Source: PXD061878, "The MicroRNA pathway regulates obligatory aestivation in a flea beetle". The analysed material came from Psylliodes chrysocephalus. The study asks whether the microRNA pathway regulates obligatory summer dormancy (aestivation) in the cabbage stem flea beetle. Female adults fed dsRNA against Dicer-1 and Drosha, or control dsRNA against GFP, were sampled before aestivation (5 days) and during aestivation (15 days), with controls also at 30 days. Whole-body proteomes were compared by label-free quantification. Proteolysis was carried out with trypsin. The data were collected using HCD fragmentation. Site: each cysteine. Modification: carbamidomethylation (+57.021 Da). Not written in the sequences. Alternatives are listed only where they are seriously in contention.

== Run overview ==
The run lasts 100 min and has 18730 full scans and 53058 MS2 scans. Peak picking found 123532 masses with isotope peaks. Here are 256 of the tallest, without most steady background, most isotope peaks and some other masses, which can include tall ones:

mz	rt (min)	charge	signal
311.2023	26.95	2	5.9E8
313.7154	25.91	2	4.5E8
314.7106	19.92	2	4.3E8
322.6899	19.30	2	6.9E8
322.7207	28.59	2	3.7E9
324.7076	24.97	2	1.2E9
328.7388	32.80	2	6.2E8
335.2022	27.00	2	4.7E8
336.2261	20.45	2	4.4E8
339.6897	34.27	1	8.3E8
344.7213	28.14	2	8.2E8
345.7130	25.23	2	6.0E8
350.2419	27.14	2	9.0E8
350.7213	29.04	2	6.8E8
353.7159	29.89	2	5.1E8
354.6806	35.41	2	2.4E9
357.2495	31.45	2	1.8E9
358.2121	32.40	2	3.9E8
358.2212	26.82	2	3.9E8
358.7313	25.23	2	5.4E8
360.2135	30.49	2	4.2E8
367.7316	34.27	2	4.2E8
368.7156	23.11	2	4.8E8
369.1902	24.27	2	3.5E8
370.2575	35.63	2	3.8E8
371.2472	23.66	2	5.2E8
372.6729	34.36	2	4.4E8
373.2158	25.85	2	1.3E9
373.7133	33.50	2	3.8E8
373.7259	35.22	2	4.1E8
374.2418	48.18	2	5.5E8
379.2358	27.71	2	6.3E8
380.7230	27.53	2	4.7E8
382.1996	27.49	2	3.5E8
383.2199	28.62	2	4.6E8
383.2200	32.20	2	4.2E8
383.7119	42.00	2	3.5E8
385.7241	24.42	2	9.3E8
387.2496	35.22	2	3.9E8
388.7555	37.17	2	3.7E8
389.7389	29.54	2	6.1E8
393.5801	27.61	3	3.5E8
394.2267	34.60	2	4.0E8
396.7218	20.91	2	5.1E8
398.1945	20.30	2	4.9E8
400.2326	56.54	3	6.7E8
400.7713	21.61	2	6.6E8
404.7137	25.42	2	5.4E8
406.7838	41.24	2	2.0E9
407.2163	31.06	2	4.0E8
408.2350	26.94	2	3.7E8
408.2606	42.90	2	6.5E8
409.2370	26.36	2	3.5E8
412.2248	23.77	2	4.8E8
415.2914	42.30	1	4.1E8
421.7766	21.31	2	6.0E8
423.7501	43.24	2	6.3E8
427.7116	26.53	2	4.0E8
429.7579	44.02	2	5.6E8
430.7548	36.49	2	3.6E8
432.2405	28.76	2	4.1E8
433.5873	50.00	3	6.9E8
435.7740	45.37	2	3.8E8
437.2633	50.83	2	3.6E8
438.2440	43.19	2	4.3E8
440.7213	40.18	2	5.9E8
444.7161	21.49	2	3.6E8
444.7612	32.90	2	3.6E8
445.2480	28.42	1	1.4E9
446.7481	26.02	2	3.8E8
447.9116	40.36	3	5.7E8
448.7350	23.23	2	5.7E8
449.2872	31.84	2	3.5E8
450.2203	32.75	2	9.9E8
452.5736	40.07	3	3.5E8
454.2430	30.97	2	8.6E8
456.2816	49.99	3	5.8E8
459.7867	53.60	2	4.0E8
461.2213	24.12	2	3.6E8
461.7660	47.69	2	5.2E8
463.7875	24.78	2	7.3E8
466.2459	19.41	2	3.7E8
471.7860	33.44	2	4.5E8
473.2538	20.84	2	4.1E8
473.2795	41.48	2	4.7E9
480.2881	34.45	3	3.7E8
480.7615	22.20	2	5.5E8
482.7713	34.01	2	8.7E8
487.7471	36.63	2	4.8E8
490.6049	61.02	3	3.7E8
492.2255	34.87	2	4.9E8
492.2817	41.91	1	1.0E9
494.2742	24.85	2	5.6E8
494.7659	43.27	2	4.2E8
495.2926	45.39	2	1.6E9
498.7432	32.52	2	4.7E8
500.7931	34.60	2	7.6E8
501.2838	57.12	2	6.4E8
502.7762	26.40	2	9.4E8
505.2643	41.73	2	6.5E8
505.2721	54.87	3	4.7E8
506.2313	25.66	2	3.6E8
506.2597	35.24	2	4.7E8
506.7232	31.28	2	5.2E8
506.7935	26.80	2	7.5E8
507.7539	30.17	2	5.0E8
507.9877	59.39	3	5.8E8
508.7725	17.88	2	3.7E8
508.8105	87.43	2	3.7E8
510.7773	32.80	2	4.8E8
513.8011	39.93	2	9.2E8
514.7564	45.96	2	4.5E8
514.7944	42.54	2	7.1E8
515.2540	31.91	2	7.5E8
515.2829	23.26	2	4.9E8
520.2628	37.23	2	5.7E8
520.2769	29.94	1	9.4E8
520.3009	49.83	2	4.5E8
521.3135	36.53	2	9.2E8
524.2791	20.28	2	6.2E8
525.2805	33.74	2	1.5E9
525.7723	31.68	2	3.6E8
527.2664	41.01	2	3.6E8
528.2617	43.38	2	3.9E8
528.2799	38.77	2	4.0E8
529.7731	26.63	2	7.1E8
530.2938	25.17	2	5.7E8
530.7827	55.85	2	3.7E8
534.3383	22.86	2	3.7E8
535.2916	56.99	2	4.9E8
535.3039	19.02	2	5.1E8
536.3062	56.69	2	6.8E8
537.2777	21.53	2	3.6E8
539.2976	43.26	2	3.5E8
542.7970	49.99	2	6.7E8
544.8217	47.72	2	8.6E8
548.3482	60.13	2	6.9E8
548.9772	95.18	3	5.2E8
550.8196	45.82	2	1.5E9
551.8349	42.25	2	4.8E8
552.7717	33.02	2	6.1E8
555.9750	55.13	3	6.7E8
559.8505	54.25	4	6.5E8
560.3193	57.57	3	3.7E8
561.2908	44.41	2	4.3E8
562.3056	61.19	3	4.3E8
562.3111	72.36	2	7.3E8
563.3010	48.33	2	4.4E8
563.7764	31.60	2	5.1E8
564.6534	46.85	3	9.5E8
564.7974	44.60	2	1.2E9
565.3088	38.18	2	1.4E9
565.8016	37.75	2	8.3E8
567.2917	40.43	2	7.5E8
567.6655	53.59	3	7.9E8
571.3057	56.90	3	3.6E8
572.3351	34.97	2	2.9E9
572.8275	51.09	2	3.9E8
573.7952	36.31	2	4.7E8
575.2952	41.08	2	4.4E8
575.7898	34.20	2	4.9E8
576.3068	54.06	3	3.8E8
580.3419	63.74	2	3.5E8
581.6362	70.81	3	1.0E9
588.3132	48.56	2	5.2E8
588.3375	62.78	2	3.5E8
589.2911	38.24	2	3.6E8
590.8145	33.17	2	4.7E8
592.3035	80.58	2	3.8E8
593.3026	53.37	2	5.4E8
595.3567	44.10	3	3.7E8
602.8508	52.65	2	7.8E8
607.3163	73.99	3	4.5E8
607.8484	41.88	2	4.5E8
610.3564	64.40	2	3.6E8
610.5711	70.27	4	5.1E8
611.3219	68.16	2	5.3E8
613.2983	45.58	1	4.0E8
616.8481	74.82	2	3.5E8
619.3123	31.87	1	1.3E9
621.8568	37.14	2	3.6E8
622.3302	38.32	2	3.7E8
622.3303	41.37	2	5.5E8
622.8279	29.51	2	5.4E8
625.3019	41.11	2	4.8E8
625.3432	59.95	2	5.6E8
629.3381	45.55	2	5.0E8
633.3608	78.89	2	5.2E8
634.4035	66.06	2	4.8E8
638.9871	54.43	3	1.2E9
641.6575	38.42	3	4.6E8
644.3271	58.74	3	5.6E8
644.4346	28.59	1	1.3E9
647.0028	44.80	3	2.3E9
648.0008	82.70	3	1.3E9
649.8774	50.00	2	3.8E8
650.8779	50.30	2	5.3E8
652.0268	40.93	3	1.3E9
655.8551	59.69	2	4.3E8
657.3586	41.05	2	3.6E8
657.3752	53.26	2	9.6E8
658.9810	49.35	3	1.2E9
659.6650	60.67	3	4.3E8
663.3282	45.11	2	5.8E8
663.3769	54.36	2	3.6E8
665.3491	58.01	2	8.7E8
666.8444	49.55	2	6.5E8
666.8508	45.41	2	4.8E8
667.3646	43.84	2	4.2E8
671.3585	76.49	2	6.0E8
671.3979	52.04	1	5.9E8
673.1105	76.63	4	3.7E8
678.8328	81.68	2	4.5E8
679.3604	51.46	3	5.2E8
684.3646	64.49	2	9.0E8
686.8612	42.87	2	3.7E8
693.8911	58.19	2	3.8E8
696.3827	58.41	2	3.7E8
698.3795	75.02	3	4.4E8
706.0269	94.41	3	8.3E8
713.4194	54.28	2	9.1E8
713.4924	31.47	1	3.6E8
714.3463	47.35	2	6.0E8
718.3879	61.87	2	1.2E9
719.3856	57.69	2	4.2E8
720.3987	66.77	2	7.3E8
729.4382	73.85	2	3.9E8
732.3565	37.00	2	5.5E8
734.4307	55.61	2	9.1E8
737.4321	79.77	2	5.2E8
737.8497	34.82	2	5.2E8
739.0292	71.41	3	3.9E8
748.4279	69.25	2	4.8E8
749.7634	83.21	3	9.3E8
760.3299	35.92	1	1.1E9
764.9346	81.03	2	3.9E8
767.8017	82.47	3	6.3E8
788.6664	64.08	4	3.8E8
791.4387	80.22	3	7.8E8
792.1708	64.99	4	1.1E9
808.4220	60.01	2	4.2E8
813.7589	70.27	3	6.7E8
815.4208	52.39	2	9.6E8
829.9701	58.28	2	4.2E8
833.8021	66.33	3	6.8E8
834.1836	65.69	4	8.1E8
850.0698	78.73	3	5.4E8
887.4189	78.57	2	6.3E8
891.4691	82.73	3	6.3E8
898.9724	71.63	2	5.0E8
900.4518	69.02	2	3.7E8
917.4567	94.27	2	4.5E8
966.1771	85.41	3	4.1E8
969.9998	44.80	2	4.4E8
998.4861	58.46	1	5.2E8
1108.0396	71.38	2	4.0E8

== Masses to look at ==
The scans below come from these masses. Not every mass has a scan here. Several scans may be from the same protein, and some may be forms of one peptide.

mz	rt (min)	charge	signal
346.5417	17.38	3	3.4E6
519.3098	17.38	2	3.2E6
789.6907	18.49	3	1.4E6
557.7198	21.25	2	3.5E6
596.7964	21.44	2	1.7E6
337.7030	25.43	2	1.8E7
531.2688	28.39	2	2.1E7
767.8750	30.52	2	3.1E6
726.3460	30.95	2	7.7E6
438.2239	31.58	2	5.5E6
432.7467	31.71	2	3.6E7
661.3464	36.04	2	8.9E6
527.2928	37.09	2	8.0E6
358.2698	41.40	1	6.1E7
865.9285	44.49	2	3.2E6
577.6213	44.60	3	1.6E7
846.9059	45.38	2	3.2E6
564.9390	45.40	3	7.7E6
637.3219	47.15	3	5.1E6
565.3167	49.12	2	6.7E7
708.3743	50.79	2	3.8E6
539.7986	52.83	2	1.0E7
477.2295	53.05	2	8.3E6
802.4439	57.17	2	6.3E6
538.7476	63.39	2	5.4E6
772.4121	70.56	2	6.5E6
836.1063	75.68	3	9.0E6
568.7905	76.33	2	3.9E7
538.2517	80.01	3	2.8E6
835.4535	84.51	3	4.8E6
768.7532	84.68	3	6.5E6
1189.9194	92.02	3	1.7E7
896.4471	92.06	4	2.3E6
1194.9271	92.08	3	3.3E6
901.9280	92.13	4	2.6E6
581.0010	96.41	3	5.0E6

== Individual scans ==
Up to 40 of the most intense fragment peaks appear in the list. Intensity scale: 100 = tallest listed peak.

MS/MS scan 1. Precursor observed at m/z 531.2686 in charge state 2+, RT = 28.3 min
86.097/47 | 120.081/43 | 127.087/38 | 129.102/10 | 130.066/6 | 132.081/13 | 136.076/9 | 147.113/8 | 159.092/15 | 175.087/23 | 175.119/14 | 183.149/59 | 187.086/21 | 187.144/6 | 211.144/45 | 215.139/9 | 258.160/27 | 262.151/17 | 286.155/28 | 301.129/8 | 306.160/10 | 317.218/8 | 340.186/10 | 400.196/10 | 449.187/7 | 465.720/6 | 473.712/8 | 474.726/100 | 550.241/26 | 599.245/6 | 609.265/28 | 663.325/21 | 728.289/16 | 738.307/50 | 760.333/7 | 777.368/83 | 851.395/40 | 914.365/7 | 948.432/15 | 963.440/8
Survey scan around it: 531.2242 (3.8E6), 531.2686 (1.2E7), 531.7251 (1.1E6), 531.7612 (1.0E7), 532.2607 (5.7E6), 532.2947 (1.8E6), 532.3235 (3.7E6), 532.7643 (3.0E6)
Hits:
#1 LPLESMESR, probability 0.99
Identified fragments:
474.726  y8^2+
183.149  a2
738.307  y6
86.097  imm L/I
211.144  b2
851.395  y7
609.265  y5
262.151  y2
175.119  y1
340.186  internal PLE
465.720  y8-18^2+
Another precursor seems to contribute: VWNLTNCR (2+, m/z 531.76): b2 286.155, b3 400.196, y4 550.241, y5 663.325, y6 777.368, y7 963.440

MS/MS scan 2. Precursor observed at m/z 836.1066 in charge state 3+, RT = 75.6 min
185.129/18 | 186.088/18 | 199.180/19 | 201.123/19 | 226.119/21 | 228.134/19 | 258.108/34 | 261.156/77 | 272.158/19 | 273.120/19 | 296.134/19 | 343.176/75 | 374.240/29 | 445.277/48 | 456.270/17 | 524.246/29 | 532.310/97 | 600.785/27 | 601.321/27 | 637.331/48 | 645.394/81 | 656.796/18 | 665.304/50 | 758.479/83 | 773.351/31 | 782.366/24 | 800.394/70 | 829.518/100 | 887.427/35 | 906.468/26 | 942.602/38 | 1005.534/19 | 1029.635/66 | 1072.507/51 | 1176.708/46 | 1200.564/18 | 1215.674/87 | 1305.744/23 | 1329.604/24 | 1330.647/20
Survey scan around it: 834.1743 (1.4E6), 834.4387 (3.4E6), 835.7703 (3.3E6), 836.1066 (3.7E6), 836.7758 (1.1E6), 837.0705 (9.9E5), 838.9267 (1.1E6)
Hits:
#1 TGHLDLYSGQQEFSLALLSAINK at M+1, probability 0.99
Identified fragments:
829.518  y8
532.310  y5
758.479  y7
645.394  y6
261.156  y2
800.394  b7
1029.635  y10
1072.507  b10
665.304  b12^2+
637.331  b6
445.277  y4
1176.708  y11
942.602  y9
887.427  b8
258.108  internal QE
773.351  b14-18^2+
524.246  b5
374.240  y3
600.785  b11^2+
1329.604  b12
782.366  b14^2+
1305.744  y12
296.134  b3
228.134  internal IN
201.123  internal SL
273.120  internal SGQ
185.129  internal LA
1200.564  b11
656.796  b12-17^2+
186.088  internal GQ

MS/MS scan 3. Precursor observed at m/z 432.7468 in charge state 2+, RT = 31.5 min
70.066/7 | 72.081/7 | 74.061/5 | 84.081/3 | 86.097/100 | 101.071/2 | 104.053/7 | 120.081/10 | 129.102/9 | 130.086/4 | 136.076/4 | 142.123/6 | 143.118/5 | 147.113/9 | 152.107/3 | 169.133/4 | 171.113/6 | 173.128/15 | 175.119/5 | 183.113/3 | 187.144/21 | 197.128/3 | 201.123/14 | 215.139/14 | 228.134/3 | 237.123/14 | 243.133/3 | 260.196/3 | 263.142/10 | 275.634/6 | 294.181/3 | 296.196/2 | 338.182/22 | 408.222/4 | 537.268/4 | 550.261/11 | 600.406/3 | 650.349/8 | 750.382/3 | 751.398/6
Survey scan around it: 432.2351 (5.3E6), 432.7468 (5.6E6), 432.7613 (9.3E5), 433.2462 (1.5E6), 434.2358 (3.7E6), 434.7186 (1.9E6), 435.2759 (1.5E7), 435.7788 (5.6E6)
Hits:
#1 LTLENFK, probability 0.99
Identified fragments:
86.097  imm L/I
187.144  a2
215.139  b2
120.081  imm F
147.113  y1
129.102  y1-18
650.349  y5
751.398  y6
74.061  imm T
537.268  y4
130.086  y1-17
408.222  y3
197.128  b2-18
243.133  internal LE
84.081  imm K-17
294.181  y2

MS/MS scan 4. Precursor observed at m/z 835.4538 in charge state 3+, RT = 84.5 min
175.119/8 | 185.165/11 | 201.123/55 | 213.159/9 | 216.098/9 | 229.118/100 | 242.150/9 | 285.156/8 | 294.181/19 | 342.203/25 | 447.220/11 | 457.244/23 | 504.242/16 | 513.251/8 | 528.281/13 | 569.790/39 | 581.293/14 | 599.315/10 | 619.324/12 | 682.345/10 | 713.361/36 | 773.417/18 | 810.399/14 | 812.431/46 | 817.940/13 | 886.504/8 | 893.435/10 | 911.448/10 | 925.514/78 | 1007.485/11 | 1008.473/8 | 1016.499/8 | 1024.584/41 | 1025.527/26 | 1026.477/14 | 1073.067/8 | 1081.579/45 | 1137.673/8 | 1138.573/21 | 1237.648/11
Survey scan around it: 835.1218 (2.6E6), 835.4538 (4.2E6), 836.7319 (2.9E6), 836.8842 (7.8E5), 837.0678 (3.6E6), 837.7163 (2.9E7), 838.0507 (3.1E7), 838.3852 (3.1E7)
Hits:
#1 DLLPPGTIDTQTNLVLVNAAYFK at M+1, probability 0.99
Identified fragments:
229.118  b2
925.514  y8
201.123  a2
812.431  y7
1081.579  y20^2+
1024.584  y9
713.361  y6
342.203  b3
457.244  y3
294.181  y2
581.293  internal PPGTID
528.281  y4
185.165  internal LV-28
599.315  y5
213.159  internal LV
216.098  internal TN
1137.673  y10
1073.067  y20-17^2+
285.156  internal VNA

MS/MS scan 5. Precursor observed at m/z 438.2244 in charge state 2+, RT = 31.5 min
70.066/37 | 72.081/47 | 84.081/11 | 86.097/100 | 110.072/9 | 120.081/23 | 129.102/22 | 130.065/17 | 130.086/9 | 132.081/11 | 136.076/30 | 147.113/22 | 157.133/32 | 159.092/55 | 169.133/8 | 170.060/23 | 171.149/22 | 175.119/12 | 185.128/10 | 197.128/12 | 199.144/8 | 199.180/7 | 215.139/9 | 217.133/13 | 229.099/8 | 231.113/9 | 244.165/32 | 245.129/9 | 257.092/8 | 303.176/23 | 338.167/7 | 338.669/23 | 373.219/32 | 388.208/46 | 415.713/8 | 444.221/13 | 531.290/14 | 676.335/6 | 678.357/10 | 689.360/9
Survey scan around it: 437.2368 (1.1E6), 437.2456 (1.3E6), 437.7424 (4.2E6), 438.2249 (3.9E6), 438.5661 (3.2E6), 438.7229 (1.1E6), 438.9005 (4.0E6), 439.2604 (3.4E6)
Hits:
#1 WGTLDQR, probability 0.65
Identified fragments:
86.097  imm L/I
159.092  imm W
303.176  y2
531.290  y4
175.119  y1
689.360  y6

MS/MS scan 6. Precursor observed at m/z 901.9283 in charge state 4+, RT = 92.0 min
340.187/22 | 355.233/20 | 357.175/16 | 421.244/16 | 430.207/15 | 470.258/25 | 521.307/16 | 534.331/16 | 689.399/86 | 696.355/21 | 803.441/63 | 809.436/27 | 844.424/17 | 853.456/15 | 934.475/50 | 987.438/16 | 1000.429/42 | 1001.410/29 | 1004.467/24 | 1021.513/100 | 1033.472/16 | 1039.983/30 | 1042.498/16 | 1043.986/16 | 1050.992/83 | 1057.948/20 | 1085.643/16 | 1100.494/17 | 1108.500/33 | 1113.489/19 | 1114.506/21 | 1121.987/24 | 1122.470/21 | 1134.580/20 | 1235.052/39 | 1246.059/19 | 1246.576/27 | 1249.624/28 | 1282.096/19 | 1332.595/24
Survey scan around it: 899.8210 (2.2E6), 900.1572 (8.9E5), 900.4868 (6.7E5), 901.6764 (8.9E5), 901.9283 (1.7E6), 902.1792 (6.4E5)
Hits:
#1 LLQDPEIM(ox)TAFQDPEVAAAFQDISMNPANFIK plus an aluminium ion in place of three protons (+23.958 Da), site not determined, probability 0.40
Identified fragments:
1021.513  y9
689.399  y6
803.441  y7
934.475  y8
1249.624  y11
809.436  b7
470.258  b4
340.187  internal PEI
696.355  b6
1134.580  y10
355.233  b3
521.307  y4
1043.986  y19^2+
357.175  internal LQD
430.207  internal PANF

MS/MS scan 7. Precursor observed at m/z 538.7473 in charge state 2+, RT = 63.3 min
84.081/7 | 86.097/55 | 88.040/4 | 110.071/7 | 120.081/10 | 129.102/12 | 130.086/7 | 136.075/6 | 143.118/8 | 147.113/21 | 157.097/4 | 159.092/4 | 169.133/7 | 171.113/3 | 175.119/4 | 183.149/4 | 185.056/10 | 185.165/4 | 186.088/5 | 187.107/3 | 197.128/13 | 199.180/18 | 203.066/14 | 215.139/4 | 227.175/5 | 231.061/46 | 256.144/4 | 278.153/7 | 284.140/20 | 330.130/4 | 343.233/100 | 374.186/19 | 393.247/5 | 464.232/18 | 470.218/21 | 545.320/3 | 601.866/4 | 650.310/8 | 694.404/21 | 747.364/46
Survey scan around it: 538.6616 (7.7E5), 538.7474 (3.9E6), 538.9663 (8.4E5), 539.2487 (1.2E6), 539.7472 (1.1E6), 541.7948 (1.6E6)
Hits:
#1 DDVPWWMK, probability 0.99
Identified fragments:
231.061  b2
747.364  y5
147.113  y1
470.218  internal PWW
374.186  y5^2+
464.232  y3
203.066  a2
129.102  y1-18
650.310  y4
130.086  y1-17
278.153  y2
84.081  imm K-17
330.130  b3
159.092  imm W
88.040  a1

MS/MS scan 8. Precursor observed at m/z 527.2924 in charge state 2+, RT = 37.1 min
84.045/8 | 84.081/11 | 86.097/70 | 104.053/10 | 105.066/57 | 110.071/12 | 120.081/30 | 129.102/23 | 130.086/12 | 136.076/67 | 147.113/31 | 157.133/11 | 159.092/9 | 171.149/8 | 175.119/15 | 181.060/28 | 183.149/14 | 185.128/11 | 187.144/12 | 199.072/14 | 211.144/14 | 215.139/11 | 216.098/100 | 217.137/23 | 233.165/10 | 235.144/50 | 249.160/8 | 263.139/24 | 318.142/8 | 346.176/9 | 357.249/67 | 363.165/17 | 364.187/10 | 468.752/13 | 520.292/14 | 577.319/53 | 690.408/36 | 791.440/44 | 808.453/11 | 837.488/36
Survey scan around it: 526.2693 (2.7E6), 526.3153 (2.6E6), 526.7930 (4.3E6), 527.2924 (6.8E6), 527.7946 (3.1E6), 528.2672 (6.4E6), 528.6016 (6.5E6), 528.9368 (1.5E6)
Hits:
#1 VYTLGPTFR, probability 0.98
Identified fragments:
86.097  imm L/I
136.076  imm Y
235.144  a2
791.440  y7
120.081  imm F
263.139  b2
175.119  y1
520.292  y4
468.752  y8-18^2+
364.187  b3
346.176  b3-18

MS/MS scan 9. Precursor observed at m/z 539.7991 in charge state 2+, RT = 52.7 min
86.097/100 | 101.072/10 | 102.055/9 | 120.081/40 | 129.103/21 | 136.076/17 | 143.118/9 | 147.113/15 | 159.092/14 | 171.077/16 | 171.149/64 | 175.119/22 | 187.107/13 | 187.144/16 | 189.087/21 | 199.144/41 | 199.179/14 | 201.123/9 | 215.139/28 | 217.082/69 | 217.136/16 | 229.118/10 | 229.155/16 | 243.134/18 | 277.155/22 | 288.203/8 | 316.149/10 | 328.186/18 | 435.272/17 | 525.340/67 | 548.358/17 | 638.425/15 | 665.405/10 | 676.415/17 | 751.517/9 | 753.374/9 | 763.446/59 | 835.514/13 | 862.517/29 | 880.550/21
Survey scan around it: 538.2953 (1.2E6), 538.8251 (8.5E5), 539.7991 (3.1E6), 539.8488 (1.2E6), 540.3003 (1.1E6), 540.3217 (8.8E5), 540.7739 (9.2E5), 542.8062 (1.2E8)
Hits:
#1 TDVSQLFLR, probability 0.99
Identified fragments:
86.097  imm L/I
217.082  b2
763.446  y6
120.081  imm F
862.517  y7
175.119  y1
189.087  a2
676.415  y5
435.272  y3
548.358  y4
187.107  internal VS
101.072  imm Q
316.149  b3
288.203  y2

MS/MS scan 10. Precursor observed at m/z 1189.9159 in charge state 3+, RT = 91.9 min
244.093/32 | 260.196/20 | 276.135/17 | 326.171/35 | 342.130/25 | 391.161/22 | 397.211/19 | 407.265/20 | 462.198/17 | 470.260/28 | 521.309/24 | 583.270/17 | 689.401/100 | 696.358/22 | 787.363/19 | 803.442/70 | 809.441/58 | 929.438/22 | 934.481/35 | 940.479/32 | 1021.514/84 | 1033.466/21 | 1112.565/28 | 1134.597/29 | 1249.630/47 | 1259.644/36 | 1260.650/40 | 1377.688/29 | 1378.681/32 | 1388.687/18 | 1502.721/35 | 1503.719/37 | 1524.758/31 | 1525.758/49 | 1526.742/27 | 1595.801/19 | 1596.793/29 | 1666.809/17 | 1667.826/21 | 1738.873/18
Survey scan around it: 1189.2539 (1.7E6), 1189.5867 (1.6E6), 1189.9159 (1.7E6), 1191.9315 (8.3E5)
Hits:
#1 LLQDPEIMTAFQDPEVAAAFQDISMNPANFIK at M+3, probability 0.60
#2 LLQDPEIMTAFQ(deam)DPEVAAAFQDISMNPANFIK at M+2, probability 0.20
#3 LLQDPEIMTAFQDPEVAAAFQ(deam)DISMNPANFIK at M+2, probability 0.15
The 1 Da shift has two readings: isotope or deamidation.
Identified fragments, assuming the first:
689.401  y6
1021.514  y9
803.442  y7
809.441  b7
1525.758  y13 M+1
1249.630  y11
1260.650  b11 M+1
1503.719  b13 M+1
1259.644  b11
326.171  internal PEV
934.481  y8
1502.721  b13
940.479  b8
244.093  internal QD
1378.681  y12 M+1
1524.758  y13
1377.688  y12
1134.597  y10
1596.793  y14 M+1
1112.565  b10
470.260  b4
342.130  internal DPE
521.309  y4
391.161  internal FQD
696.358  b6
1667.826  y15 M+1
260.196  y2
407.265  y3
1595.801  y14
397.211  internal PEVA
462.198  internal AFQD
276.135  internal FQ
1666.809  y15

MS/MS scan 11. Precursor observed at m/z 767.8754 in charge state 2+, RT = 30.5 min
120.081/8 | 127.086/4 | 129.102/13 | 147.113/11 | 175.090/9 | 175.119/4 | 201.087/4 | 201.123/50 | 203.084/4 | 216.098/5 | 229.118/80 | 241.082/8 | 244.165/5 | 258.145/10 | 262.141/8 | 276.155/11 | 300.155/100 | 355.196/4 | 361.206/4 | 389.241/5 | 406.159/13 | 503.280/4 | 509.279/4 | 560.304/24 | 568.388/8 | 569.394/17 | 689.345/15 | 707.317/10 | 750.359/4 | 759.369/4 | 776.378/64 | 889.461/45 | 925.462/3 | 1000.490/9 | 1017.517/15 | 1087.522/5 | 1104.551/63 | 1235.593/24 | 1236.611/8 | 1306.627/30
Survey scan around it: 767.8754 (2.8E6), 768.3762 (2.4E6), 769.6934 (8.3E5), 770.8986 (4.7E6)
Hits:
#1 VEAMSQLSEGNIEK, probability 0.99
Identified fragments:
300.155  b3
229.118  b2
776.378  y7
1104.551  y10
201.123  a2
889.461  y8
1306.627  y12
560.304  y5
1235.593  y11
689.345  y6
1017.517  y9
129.102  y1-18
276.155  y2
147.113  y1
258.145  y2-18
1000.490  y9-17
175.090  internal AM-28
1087.522  y10-17
389.241  y3
216.098  internal SQ
203.084  internal AM
503.280  y4
201.087  internal EA
759.369  b7

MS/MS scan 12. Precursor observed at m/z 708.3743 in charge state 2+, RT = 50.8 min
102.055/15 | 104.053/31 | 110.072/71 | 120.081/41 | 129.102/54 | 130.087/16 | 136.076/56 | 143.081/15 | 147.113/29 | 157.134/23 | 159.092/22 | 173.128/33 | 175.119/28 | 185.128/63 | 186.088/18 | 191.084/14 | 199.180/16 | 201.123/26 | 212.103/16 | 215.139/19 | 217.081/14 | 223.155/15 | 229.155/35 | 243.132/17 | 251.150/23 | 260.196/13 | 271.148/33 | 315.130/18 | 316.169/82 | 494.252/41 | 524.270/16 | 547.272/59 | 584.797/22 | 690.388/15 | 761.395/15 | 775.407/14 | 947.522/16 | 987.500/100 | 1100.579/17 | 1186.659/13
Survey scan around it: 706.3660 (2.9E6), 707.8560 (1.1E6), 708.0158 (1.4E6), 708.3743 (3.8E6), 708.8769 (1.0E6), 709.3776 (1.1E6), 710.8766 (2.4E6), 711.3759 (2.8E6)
Hits:
#1 ALMLPETIPTSDK, probability 0.95
Identified fragments:
987.500  y9
316.169  b3
185.128  b2
547.272  y5
129.102  y1-18
494.252  y9^2+
104.053  imm M
147.113  y1
157.134  a2
215.139  internal TI
1100.579  y10
130.087  y1-17
102.055  imm E

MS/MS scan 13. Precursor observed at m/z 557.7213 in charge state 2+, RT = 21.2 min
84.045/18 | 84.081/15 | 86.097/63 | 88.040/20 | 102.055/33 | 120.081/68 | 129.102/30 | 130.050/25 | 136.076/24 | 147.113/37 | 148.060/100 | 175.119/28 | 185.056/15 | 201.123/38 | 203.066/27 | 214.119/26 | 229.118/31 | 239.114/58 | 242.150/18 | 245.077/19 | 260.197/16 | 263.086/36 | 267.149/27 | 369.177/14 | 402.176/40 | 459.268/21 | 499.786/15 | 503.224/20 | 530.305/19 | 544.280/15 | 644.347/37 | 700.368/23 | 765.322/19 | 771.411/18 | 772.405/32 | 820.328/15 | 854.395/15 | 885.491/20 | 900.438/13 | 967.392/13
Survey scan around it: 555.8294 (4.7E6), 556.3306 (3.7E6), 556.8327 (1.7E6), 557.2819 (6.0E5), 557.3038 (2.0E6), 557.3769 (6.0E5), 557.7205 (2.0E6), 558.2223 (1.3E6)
Hits:
#1 THYTFDSDE, probability 0.99
Identified fragments:
148.060  y1
120.081  imm F
239.114  b2
402.176  b3
263.086  y2
102.055  imm E
130.050  y1-18
136.076  imm Y
503.224  b4
88.040  imm D
765.322  b6
245.077  y2-18
84.045  imm E-18

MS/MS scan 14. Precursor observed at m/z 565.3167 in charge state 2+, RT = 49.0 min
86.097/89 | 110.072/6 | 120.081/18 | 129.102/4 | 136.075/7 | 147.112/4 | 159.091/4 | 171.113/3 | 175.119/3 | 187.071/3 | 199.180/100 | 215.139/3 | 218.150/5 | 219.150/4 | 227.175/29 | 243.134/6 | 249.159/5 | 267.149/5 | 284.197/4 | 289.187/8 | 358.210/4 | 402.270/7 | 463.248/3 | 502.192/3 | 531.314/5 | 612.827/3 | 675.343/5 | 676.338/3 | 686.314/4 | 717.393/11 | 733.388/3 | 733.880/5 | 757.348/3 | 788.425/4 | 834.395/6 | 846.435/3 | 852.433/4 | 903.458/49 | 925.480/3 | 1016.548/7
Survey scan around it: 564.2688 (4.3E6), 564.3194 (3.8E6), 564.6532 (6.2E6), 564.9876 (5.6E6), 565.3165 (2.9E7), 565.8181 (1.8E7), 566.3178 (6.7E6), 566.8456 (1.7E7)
Hits:
#1 LLGEWELAAK, probability 0.99
Identified fragments:
199.180  a2
86.097  imm L/I
903.458  y8
227.175  b2
717.393  y6
289.187  y3
402.270  y4
1016.548  y9
243.134  internal EL
531.314  y5
218.150  y2
284.197  b3
159.091  imm W
147.112  y1
129.102  y1-18
502.192  internal GEWE
215.139  internal EL-28
846.435  y7
187.071  internal GE
171.113  internal LG

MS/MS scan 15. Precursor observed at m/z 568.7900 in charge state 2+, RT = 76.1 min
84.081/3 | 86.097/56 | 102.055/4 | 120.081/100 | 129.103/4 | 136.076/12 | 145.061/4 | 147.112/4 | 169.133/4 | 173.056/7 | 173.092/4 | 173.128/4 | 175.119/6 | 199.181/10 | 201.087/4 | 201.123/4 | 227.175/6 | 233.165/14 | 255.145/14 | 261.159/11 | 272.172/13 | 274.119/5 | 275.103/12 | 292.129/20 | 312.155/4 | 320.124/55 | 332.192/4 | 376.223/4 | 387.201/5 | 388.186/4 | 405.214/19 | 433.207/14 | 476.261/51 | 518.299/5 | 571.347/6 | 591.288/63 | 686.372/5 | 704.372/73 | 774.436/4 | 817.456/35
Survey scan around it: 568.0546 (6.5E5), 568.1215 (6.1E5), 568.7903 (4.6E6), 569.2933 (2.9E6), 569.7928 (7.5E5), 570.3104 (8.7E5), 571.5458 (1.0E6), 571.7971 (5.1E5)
Hits: no peptide assigned

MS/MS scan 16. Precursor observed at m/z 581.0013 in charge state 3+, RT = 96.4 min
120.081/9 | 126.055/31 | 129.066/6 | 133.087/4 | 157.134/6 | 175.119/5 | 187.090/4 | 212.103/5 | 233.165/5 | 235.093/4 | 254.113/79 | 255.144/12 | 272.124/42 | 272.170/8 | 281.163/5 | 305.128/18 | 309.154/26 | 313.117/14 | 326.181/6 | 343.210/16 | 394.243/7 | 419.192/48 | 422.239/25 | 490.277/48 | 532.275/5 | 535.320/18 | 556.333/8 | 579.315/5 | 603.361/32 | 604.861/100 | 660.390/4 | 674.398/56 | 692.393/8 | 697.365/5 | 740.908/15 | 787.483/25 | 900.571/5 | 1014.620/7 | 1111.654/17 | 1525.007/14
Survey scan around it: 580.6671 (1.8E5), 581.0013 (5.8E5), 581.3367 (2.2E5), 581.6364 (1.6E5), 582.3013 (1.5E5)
Hits: not identified

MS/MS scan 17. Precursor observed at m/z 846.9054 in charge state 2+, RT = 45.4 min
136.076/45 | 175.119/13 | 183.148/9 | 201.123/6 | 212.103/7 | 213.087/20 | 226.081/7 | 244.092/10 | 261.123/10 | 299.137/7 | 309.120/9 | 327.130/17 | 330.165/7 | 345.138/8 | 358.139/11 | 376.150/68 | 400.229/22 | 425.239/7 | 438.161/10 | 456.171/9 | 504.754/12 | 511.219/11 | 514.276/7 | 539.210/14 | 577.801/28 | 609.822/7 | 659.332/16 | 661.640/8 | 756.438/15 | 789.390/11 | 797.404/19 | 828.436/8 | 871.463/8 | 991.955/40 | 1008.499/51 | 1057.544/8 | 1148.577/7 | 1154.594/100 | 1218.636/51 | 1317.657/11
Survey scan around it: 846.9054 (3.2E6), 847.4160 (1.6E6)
Hits:
#1 DPYYPWDNPELKR, probability 0.99
Identified fragments:
1154.594  y9
376.150  b3
136.076  imm Y
577.801  y9^2+
213.087  b2
327.130  internal DNP
659.332  y10^2+
756.438  y6
539.210  b4
175.119  y1
1317.657  y10
511.219  a4
358.139  b3-18
789.390  y12^2+
261.123  internal PY
456.171  internal DNPE
871.463  y7
1057.544  y8
212.103  internal NP

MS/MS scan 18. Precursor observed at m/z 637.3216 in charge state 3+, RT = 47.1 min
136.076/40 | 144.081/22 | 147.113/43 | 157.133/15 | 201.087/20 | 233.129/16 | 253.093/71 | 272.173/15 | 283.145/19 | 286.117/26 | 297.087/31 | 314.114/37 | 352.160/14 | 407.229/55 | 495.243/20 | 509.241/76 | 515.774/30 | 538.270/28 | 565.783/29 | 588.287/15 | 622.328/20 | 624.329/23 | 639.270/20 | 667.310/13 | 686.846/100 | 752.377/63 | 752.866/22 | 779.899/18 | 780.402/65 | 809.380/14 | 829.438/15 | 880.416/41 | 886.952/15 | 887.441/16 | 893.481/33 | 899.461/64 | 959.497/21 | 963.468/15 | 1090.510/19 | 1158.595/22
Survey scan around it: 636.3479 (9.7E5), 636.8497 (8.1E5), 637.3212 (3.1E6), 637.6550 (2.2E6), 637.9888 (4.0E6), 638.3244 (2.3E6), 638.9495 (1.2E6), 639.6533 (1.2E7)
Hits:
#1 HDVSEALGAHILEMPYK, probability 0.99
Identified fragments:
686.846  b13^2+
509.241  b10^2+
253.093  b2
780.402  y6
407.229  y3
147.113  y1
880.416  b9
136.076  imm Y
893.481  y7
515.774  y8^2+
565.783  b11^2+
538.270  y4
1158.595  y10
639.270  b6
622.328  b12^2+
201.087  internal EA
779.899  y14^2+
829.438  y15^2+
886.952  y16^2+
809.380  b8
352.160  b3
667.310  y5

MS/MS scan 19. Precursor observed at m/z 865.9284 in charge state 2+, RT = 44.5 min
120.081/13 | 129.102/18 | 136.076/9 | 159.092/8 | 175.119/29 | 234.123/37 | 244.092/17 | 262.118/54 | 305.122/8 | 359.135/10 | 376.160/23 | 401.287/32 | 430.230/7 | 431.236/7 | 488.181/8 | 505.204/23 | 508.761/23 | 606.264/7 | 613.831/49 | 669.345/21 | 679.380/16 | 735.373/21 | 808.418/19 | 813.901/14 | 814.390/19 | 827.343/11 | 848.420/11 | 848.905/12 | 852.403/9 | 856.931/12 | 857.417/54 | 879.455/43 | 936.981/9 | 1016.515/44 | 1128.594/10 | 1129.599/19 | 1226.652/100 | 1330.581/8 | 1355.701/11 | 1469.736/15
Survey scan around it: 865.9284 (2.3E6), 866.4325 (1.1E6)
Hits:
#1 NFNEPLHAEYDLIR, probability 0.99
Identified fragments:
1226.652  y10
857.417  parent-17^2+
262.118  b2
613.831  y10^2+
1016.515  y8
879.455  y7
234.123  a2
401.287  y3
175.119  y1
505.204  b4
376.160  b3
508.761  y8^2+
669.345  y11-18^2+
735.373  y12^2+
1129.599  y9
808.418  y6
244.092  internal NE
679.380  y5
1469.736  y12
120.081  imm F
856.931  parent-18^2+
1355.701  y11
359.135  b3-17
136.076  imm Y
852.403  b7
488.181  b4-17

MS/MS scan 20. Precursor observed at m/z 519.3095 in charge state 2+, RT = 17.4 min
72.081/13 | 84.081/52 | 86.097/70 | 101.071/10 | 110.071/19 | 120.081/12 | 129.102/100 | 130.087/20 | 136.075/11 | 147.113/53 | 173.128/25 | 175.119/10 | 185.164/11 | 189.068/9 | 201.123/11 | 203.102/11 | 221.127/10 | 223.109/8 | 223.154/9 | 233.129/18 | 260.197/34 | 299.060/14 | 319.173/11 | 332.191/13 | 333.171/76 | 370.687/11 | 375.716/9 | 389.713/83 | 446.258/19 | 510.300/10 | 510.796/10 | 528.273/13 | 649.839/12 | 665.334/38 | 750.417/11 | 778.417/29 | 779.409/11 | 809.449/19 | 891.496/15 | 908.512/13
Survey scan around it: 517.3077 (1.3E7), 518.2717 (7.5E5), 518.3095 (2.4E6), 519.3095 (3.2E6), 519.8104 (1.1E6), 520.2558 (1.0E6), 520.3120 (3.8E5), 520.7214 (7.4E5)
Hits:
#1 RIEEHLLK, probability 0.90
Identified fragments:
129.102  y1-18
389.713  b6^2+
333.171  b5^2+
86.097  imm L/I
147.113  y1
84.081  imm K-17
665.334  b5
260.197  y2
778.417  b6
130.087  y1-17
110.071  imm H
446.258  b7^2+
891.496  b7
528.273  b4
750.417  y6-18
510.796  parent-17^2+
510.300  parent-18^2+
375.716  y6-18^2+

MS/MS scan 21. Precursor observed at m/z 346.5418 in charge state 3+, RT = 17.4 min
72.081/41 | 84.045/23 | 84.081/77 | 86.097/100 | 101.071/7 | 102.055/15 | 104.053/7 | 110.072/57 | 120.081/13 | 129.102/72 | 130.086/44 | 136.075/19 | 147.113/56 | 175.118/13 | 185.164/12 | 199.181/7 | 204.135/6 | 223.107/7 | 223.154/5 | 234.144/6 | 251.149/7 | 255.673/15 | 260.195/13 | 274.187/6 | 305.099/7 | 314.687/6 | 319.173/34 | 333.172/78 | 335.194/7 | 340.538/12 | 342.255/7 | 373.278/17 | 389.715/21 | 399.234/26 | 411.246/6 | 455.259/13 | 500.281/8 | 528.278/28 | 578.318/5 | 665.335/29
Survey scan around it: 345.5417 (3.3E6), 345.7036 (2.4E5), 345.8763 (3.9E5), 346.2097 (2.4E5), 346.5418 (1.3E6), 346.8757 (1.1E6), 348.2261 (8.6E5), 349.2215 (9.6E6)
Same neutral mass as scan 20, at another charge and at about the same time. Recurring here: scan 20's b4, b5, b5^2+, b6^2+, y1 and y2.
Hits:
#1 RIEEHLLK, probability 0.99
Identified fragments:
86.097  imm L/I
333.172  b5^2+
84.081  imm K-17
129.102  y1-18
110.072  imm H
147.113  y1
130.086  y1-17
665.335  b5
528.278  b4
399.234  b3
84.045  imm E-18
389.715  b6^2+
373.278  y3
255.673  y4^2+
102.055  imm E
260.195  y2
340.538  parent-18^3+
500.281  a4
251.149  internal HL
223.154  internal HL-28

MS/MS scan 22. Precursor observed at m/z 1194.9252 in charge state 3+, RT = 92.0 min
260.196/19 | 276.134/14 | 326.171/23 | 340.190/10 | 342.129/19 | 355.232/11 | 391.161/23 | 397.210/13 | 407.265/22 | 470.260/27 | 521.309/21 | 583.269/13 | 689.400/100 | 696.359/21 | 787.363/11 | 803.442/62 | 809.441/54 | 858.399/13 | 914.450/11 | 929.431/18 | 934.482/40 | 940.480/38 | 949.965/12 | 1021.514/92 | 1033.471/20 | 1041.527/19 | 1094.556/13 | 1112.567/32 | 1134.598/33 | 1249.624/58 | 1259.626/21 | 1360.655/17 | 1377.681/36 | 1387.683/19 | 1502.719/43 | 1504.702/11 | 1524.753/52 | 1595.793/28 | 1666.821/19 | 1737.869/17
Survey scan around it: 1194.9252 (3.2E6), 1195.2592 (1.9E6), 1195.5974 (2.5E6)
Hits:
#1 LLQDPEIMTAFQDP(ox)EVAAAFQDISMNPANFIK at M+2, probability 0.90
Identified fragments:
689.400  y6
1021.514  y9
803.442  y7
1249.624  y11
809.441  b7
1524.753  y13
1502.719  b13
934.482  y8
940.480  b8
1377.681  y12
1134.598  y10
1112.567  b10
1595.793  y14
470.260  b4
391.161  internal FQD
407.265  y3
521.309  y4
696.359  b6
1259.626  b11
1666.821  y15
1041.527  b9
260.196  y2
342.129  internal DPE
1387.683  b12
1737.869  y16
1360.655  y12-17
276.134  internal FQ
1094.556  b10-18
355.232  b3

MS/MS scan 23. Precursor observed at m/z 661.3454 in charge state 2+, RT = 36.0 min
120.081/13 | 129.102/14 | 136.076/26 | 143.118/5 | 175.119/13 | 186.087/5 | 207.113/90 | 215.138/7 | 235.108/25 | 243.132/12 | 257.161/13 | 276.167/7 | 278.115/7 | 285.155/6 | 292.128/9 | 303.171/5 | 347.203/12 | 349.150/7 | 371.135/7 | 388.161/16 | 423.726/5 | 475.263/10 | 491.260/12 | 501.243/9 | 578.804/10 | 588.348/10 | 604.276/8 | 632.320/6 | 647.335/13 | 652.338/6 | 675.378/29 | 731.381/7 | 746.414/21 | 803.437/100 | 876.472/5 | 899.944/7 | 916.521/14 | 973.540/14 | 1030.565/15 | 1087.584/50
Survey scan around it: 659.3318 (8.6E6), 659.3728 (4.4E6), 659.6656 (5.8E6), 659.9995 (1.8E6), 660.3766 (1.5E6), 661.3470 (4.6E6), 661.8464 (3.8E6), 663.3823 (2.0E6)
Hits:
#1 SFGGGLGASLQATR, probability 0.99
Identified fragments:
803.437  y8
207.113  a2
1087.584  y12
675.378  y6
235.108  b2
746.414  y7
388.161  b5-18
1030.565  y11
916.521  y9
973.540  y10
175.119  y1
120.081  imm F
347.203  y3
475.263  y4
588.348  y5
292.128  b3
501.243  b6-18
349.150  b4
276.167  y2
285.155  internal GGGL
652.338  parent-18^2+

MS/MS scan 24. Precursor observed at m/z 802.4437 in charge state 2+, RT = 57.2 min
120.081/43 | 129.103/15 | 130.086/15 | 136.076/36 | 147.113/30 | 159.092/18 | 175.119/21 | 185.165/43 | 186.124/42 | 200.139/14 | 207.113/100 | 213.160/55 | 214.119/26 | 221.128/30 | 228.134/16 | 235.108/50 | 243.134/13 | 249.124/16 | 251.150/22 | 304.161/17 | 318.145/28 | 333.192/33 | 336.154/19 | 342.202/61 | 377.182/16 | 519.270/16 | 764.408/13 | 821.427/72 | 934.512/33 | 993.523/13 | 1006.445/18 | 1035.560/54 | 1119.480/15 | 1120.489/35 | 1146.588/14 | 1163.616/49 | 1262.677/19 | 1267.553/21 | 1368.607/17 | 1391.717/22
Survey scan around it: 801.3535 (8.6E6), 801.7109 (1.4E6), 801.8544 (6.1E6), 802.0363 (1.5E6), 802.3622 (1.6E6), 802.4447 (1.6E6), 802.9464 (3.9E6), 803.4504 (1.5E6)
Hits:
#1 VLEVQTLGTNNFLR, probability 0.99
Identified fragments:
821.427  y7
342.202  b3
213.160  b2
1035.560  y9
1163.616  y10
185.165  a2
120.081  imm F
934.512  y8
1391.717  y12
175.119  y1
1262.677  y11
228.134  internal VQ
1146.588  y10-17
200.139  internal VQ-28
764.408  y6
243.134  internal LE

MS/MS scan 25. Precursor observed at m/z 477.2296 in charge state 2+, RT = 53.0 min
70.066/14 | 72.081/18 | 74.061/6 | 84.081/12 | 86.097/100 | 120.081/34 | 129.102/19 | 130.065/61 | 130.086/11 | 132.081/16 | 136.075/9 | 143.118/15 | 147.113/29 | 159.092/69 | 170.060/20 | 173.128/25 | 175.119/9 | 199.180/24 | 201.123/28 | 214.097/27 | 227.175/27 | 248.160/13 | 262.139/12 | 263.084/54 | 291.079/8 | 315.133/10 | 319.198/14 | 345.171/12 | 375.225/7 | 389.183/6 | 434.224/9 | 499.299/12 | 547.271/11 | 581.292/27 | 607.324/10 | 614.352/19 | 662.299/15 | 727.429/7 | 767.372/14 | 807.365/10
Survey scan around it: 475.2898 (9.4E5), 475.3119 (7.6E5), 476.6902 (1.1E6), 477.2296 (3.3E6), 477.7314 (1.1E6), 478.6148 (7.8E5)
Hits:
#1 WWFDATK, probability 0.99
Identified fragments:
159.092  imm W
120.081  imm F
147.113  y1
581.292  y5
129.102  y1-18
767.372  y6
319.198  y3
248.160  y2
84.081  imm K-17
345.171  a2
130.086  y1-17
434.224  y4
74.061  imm T

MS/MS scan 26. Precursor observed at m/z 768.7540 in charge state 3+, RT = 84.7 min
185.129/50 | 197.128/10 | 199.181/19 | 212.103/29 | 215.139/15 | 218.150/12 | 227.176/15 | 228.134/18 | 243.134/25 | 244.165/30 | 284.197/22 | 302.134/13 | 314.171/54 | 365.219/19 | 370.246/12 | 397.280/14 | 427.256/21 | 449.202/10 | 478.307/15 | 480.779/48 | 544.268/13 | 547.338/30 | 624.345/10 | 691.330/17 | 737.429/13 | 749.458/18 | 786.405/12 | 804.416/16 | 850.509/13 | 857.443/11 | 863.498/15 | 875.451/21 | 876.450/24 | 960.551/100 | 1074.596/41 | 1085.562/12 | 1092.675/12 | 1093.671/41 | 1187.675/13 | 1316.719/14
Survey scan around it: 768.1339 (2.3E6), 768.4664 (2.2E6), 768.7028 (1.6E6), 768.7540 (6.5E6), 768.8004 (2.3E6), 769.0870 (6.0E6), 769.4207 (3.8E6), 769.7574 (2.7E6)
Hits:
#1 AIELFTEAIEINPNSALLFAK, probability 0.99
Identified fragments:
960.551  y9
314.171  b3
185.129  b2
480.779  y9^2+
1074.596  y10
212.103  internal NP
243.134  internal IE
875.451  b8
427.256  b4
199.181  internal LL-28
365.219  y3
749.458  y7
228.134  internal IN
804.416  b7
478.307  y4
863.498  y8
215.139  internal IE-28
227.176  internal LL
1316.719  y12
302.134  internal TEA
1187.675  y11
786.405  b7-18
218.150  y2
857.443  b8-18
449.202  internal FTEA

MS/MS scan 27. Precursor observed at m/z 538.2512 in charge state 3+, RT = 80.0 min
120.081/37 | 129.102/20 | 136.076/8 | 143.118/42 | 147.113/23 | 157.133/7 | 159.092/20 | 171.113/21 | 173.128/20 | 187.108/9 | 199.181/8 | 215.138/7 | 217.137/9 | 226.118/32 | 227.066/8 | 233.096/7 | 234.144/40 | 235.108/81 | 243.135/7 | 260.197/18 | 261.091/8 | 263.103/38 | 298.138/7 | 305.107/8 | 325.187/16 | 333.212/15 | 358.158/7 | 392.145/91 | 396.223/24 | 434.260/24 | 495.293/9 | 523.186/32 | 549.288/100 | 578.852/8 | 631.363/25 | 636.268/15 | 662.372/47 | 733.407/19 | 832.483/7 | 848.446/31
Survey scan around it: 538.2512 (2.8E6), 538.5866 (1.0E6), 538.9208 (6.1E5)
Hits:
#1 DFEMIEDAIDTVSK, probability 0.99
Identified fragments:
549.288  y5
392.145  b3
235.108  a2
662.372  y6
234.144  y2
263.103  b2
120.081  imm F
523.186  b4
434.260  y4
147.113  y1
129.102  y1-18
733.407  y7
636.268  b5
333.212  y3
187.108  internal VS
261.091  internal EM
243.135  internal IE
215.138  internal IE-28
233.096  internal EM-28
358.158  internal IED

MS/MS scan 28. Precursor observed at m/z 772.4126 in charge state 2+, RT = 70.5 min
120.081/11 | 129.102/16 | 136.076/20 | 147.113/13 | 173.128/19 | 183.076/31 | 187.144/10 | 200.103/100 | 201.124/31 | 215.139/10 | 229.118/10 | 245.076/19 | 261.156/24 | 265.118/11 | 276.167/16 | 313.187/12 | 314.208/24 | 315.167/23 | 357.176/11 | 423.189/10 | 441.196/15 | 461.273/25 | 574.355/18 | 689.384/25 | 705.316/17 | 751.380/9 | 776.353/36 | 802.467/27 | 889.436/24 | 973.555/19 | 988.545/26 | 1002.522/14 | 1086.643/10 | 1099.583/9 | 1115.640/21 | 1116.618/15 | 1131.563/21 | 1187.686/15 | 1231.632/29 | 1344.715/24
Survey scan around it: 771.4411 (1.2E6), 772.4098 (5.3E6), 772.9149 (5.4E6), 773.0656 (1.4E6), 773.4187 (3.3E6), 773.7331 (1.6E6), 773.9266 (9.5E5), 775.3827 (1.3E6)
Hits:
#1 AQLDQWLDLSLNK, probability 0.99
Identified fragments:
200.103  b2
201.124  internal LS
183.076  b2-17
1231.632  y10
802.467  y7
988.545  y8
689.384  y6
461.273  y4
314.208  internal LSL
1344.715  y11
261.156  y2
315.167  internal SLN
173.128  internal LS-28
574.355  y5
129.102  y1-18
147.113  y1
313.187  b3
357.176  internal QLD
229.118  internal LD
1099.583  y9-17

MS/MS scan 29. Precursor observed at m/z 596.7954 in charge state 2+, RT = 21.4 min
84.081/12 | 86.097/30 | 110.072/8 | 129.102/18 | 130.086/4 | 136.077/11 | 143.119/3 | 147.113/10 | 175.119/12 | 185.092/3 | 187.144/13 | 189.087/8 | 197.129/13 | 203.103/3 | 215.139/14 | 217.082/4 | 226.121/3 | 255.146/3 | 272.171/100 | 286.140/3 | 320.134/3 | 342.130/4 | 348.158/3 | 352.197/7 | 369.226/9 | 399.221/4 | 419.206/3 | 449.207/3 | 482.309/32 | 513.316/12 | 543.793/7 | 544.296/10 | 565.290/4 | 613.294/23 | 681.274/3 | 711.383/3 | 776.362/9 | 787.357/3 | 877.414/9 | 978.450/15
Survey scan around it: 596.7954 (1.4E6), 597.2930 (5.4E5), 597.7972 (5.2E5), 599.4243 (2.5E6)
Hits:
#1 ITTTYPEDPR, probability 0.99
Identified fragments:
272.171  y2
86.097  imm L/I
613.294  y5
978.450  y8
215.139  b2
187.144  a2
197.129  b2-18
175.119  y1
136.077  imm Y
877.414  y7
776.362  y6
342.130  internal PED
399.221  b4-18
255.146  y2-17
185.092  internal TT-18
203.103  internal TT

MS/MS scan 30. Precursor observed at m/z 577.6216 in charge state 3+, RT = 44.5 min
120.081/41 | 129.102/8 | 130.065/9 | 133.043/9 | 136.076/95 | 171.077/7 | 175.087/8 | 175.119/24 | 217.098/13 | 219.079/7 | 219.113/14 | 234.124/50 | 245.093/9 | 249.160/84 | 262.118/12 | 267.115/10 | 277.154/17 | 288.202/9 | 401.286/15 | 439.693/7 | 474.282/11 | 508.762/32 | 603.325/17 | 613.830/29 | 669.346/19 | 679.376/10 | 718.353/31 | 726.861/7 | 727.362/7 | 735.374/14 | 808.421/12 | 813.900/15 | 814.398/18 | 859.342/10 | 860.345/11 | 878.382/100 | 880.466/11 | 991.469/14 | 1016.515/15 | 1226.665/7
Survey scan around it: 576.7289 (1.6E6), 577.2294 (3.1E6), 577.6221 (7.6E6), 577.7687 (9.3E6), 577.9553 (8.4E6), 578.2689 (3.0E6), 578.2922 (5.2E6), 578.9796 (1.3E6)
Same neutral mass as scan 19, in a different charge state and at about the same time. Recurring here: that scan's y1, y3, y5, y6, y8, y8^2+, y10^2+ and y12^2+.
Hits:
#1 NFNEPLHAEYDLIR, probability 0.99
Identified fragments:
136.076  imm Y
234.124  a2
120.081  imm F
508.762  y8^2+
613.830  y10^2+
175.119  y1
669.346  y11-18^2+
1016.515  y8
401.286  y3
735.374  y12^2+
808.421  y6
262.118  b2
679.376  y5
288.202  y2
245.093  b2-17
727.362  y12-17^2+ M+1
726.861  y12-17^2+

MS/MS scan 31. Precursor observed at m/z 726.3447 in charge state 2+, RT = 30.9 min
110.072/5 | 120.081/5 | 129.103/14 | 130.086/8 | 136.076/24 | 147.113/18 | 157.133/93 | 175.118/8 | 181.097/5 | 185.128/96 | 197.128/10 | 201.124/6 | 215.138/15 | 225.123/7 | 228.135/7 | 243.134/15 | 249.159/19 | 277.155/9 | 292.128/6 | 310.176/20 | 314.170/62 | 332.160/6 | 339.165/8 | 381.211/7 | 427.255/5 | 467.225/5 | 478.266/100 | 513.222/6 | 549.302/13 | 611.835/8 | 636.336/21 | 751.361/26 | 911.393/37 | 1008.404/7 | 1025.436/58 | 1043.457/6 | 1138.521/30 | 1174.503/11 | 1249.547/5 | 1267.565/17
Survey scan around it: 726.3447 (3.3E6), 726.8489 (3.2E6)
Hits:
#1 ALELNCDSAPAYK, probability 0.99
Identified fragments:
478.266  y4
185.128  b2
157.133  a2
314.170  b3
1025.436  y9
911.393  y8
1138.521  y10
751.361  y7
136.076  imm Y
636.336  y6
310.176  y2
147.113  y1
1267.565  y11
215.138  internal LE-28
243.134  internal LE
129.103  y1-18
549.302  y5
130.086  y1-17
381.211  y3
228.135  internal LN
1008.404  y9-17
225.123  internal LE-18
332.160  internal PAY
513.222  y9^2+
427.255  b4
1249.547  y11-18

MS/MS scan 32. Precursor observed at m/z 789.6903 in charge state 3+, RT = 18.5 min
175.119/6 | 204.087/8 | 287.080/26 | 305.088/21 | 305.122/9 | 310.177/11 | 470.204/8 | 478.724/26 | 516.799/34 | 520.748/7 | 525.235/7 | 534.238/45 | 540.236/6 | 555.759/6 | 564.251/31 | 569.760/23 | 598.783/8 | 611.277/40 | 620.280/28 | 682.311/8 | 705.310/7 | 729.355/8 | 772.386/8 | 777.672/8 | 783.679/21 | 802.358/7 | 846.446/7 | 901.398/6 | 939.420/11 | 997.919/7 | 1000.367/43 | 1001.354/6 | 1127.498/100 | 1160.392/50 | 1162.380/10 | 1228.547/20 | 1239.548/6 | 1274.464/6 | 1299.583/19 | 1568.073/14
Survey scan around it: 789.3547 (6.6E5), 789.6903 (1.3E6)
Hits:
#1 AATKEEGDHQATPEGDANSFYK at M+1, probability 0.90
Identified fragments:
1127.498  y10
534.238  b10^2+
611.277  b12-18^2+
564.251  y10^2+
620.280  b12^2+
569.760  b11^2+
783.679  parent-17^3+
1228.547  y11
1299.583  y12
939.420  b9
310.177  y2
470.204  b9^2+
729.355  y6
997.919  y18^2+
705.310  y13-18^2+
525.235  b10-18^2+
802.358  b8
1239.548  b12
901.398  y8

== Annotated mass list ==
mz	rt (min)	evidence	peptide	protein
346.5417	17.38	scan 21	RIEEHLLK	STI1 domain-containing protein (A0A9P0CQ41)
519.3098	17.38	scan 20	RIEEHLLK	STI1 domain-containing protein (A0A9P0CQ41)
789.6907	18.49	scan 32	AATKEEGDHQATPEGDANSFYK at M+1	STI1 domain-containing protein (A0A9P0CQ41)
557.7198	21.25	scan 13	THYTFDSDE	NADH dehydrogenase [ubiquinone] 1 beta subcomplex subunit 8, mitochondrial (A0A9P0CZ06)
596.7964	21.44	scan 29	ITTTYPEDPR	Spondin-1 (A0A9P0D2M9)
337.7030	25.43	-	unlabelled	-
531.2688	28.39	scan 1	LPLESMESR	NADH dehydrogenase [ubiquinone] 1 beta subcomplex subunit 8, mitochondrial (A0A9P0CZ06)
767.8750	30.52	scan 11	VEAMSQLSEGNIEK	STI1 domain-containing protein (A0A9P0CQ41)
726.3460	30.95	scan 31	ALELNCDSAPAYK	STI1 domain-containing protein (A0A9P0CQ41)
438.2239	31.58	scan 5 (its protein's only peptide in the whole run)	WGTLDQR (uncertain)	Anoctamin (A0A9P0CZD3), if the peptide is right (rests on one peptide)
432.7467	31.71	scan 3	LTLENFK	Serpin domain-containing protein (A0A9P0GI92)
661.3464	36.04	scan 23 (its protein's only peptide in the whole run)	SFGGGLGASLQATR	Uncharacterized protein (A0A9P0GAG8) (rests on one peptide)
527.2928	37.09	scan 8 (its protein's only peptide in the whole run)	VYTLGPTFR	asparagine--tRNA ligase (A0A9P0CRH5) (rests on one peptide)
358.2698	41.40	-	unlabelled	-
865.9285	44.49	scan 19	NFNEPLHAEYDLIR	NADH dehydrogenase [ubiquinone] 1 beta subcomplex subunit 8, mitochondrial (A0A9P0CZ06)
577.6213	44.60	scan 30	NFNEPLHAEYDLIR	NADH dehydrogenase [ubiquinone] 1 beta subcomplex subunit 8, mitochondrial (A0A9P0CZ06)
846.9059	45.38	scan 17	DPYYPWDNPELKR	NADH dehydrogenase [ubiquinone] 1 beta subcomplex subunit 8, mitochondrial (A0A9P0CZ06)
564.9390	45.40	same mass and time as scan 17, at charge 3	DPYYPWDNPELKR	NADH dehydrogenase [ubiquinone] 1 beta subcomplex subunit 8, mitochondrial (A0A9P0CZ06)
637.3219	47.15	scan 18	HDVSEALGAHILEMPYK	Serpin domain-containing protein (A0A9P0GI92)
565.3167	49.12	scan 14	LLGEWELAAK	STI1 domain-containing protein (A0A9P0CQ41)
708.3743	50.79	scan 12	ALMLPETIPTSDK	Mitochondrial proton/calcium exchanger protein (A0A9P0CIM1)
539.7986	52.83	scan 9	TDVSQLFLR	STI1 domain-containing protein (A0A9P0CQ41)
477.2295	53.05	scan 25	WWFDATK	Spondin-1 (A0A9P0D2M9)
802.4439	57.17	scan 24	VLEVQTLGTNNFLR	Mitochondrial proton/calcium exchanger protein (A0A9P0CIM1)
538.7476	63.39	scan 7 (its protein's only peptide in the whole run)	DDVPWWMK	Calcium channel flower (A0A9P0D3N0) (rests on one peptide)
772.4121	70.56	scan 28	AQLDQWLDLSLNK	Mitochondrial proton/calcium exchanger protein (A0A9P0CIM1)
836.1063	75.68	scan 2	TGHLDLYSGQQEFSLALLSAINK at M+1	Serpin domain-containing protein (A0A9P0GI92)
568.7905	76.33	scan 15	unlabelled	-
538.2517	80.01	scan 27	DFEMIEDAIDTVSK	Mitochondrial proton/calcium exchanger protein (A0A9P0CIM1)
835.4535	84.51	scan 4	DLLPPGTIDTQTNLVLVNAAYFK at M+1	Serpin domain-containing protein (A0A9P0GI92)
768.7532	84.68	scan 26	AIELFTEAIEINPNSALLFAK	STI1 domain-containing protein (A0A9P0CQ41)
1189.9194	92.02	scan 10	LLQDPEIMTAFQDPEVAAAFQDISMNPANFIK at M+3 (uncertain)	STI1 domain-containing protein (A0A9P0CQ41)
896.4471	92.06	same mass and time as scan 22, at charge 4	LLQDPEIMTAFQDP(ox)EVAAAFQDISMNPANFIK at M+2	STI1 domain-containing protein (A0A9P0CQ41)
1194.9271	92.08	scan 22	LLQDPEIMTAFQDP(ox)EVAAAFQDISMNPANFIK at M+2	STI1 domain-containing protein (A0A9P0CQ41)
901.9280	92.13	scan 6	LLQDPEIM(ox)TAFQDPEVAAAFQDISMNPANFIK with an aluminium ion in place of three protons (+23.958 Da) (unlocalised) (only a guess)	STI1 domain-containing protein (A0A9P0CQ41), if the peptide is right
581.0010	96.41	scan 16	unlabelled	-

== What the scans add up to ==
- Scans 1, 13, 17, 19 and 30: 4 peptides of NADH dehydrogenase [ubiquinone] 1 beta subcomplex subunit 8, mitochondrial (PSYICH_LOCUS11089, A0A9P0CZ06). These scans cover residues 75-110 and 165-173 of its 173 residues.
- Scans 2, 3, 4 and 18: 4 peptides of Serpin domain-containing protein (PSYICH_LOCUS10733, A0A9P0GI92). These scans cover residues 34-56, 182-204, 242-258 and 285-291 of its 417 residues.
- Scans 9, 10, 11, 14, 20, 21, 22, 26, 31 and 32: 8 peptides of STI1 domain-containing protein (PSYICH_LOCUS5181, A0A9P0CQ41). These scans cover residues 110-118, 411-445, 466-478, 486-495, 522-529 and 556-609 of its 675 residues. Scan 6 may belong here too.
- Scans 12, 24, 27 and 28: 4 peptides of Mitochondrial proton/calcium exchanger protein (PSYICH_LOCUS748, A0A9P0CIM1). These scans cover residues 306-319, 370-382, 394-406 and 512-525 of its 771 residues.
- Scans 25 and 29: 2 peptides of Spondin-1 (PSYICH_LOCUS11282, A0A9P0D2M9). These scans cover residues 353-362 and 632-638 of its 747 residues.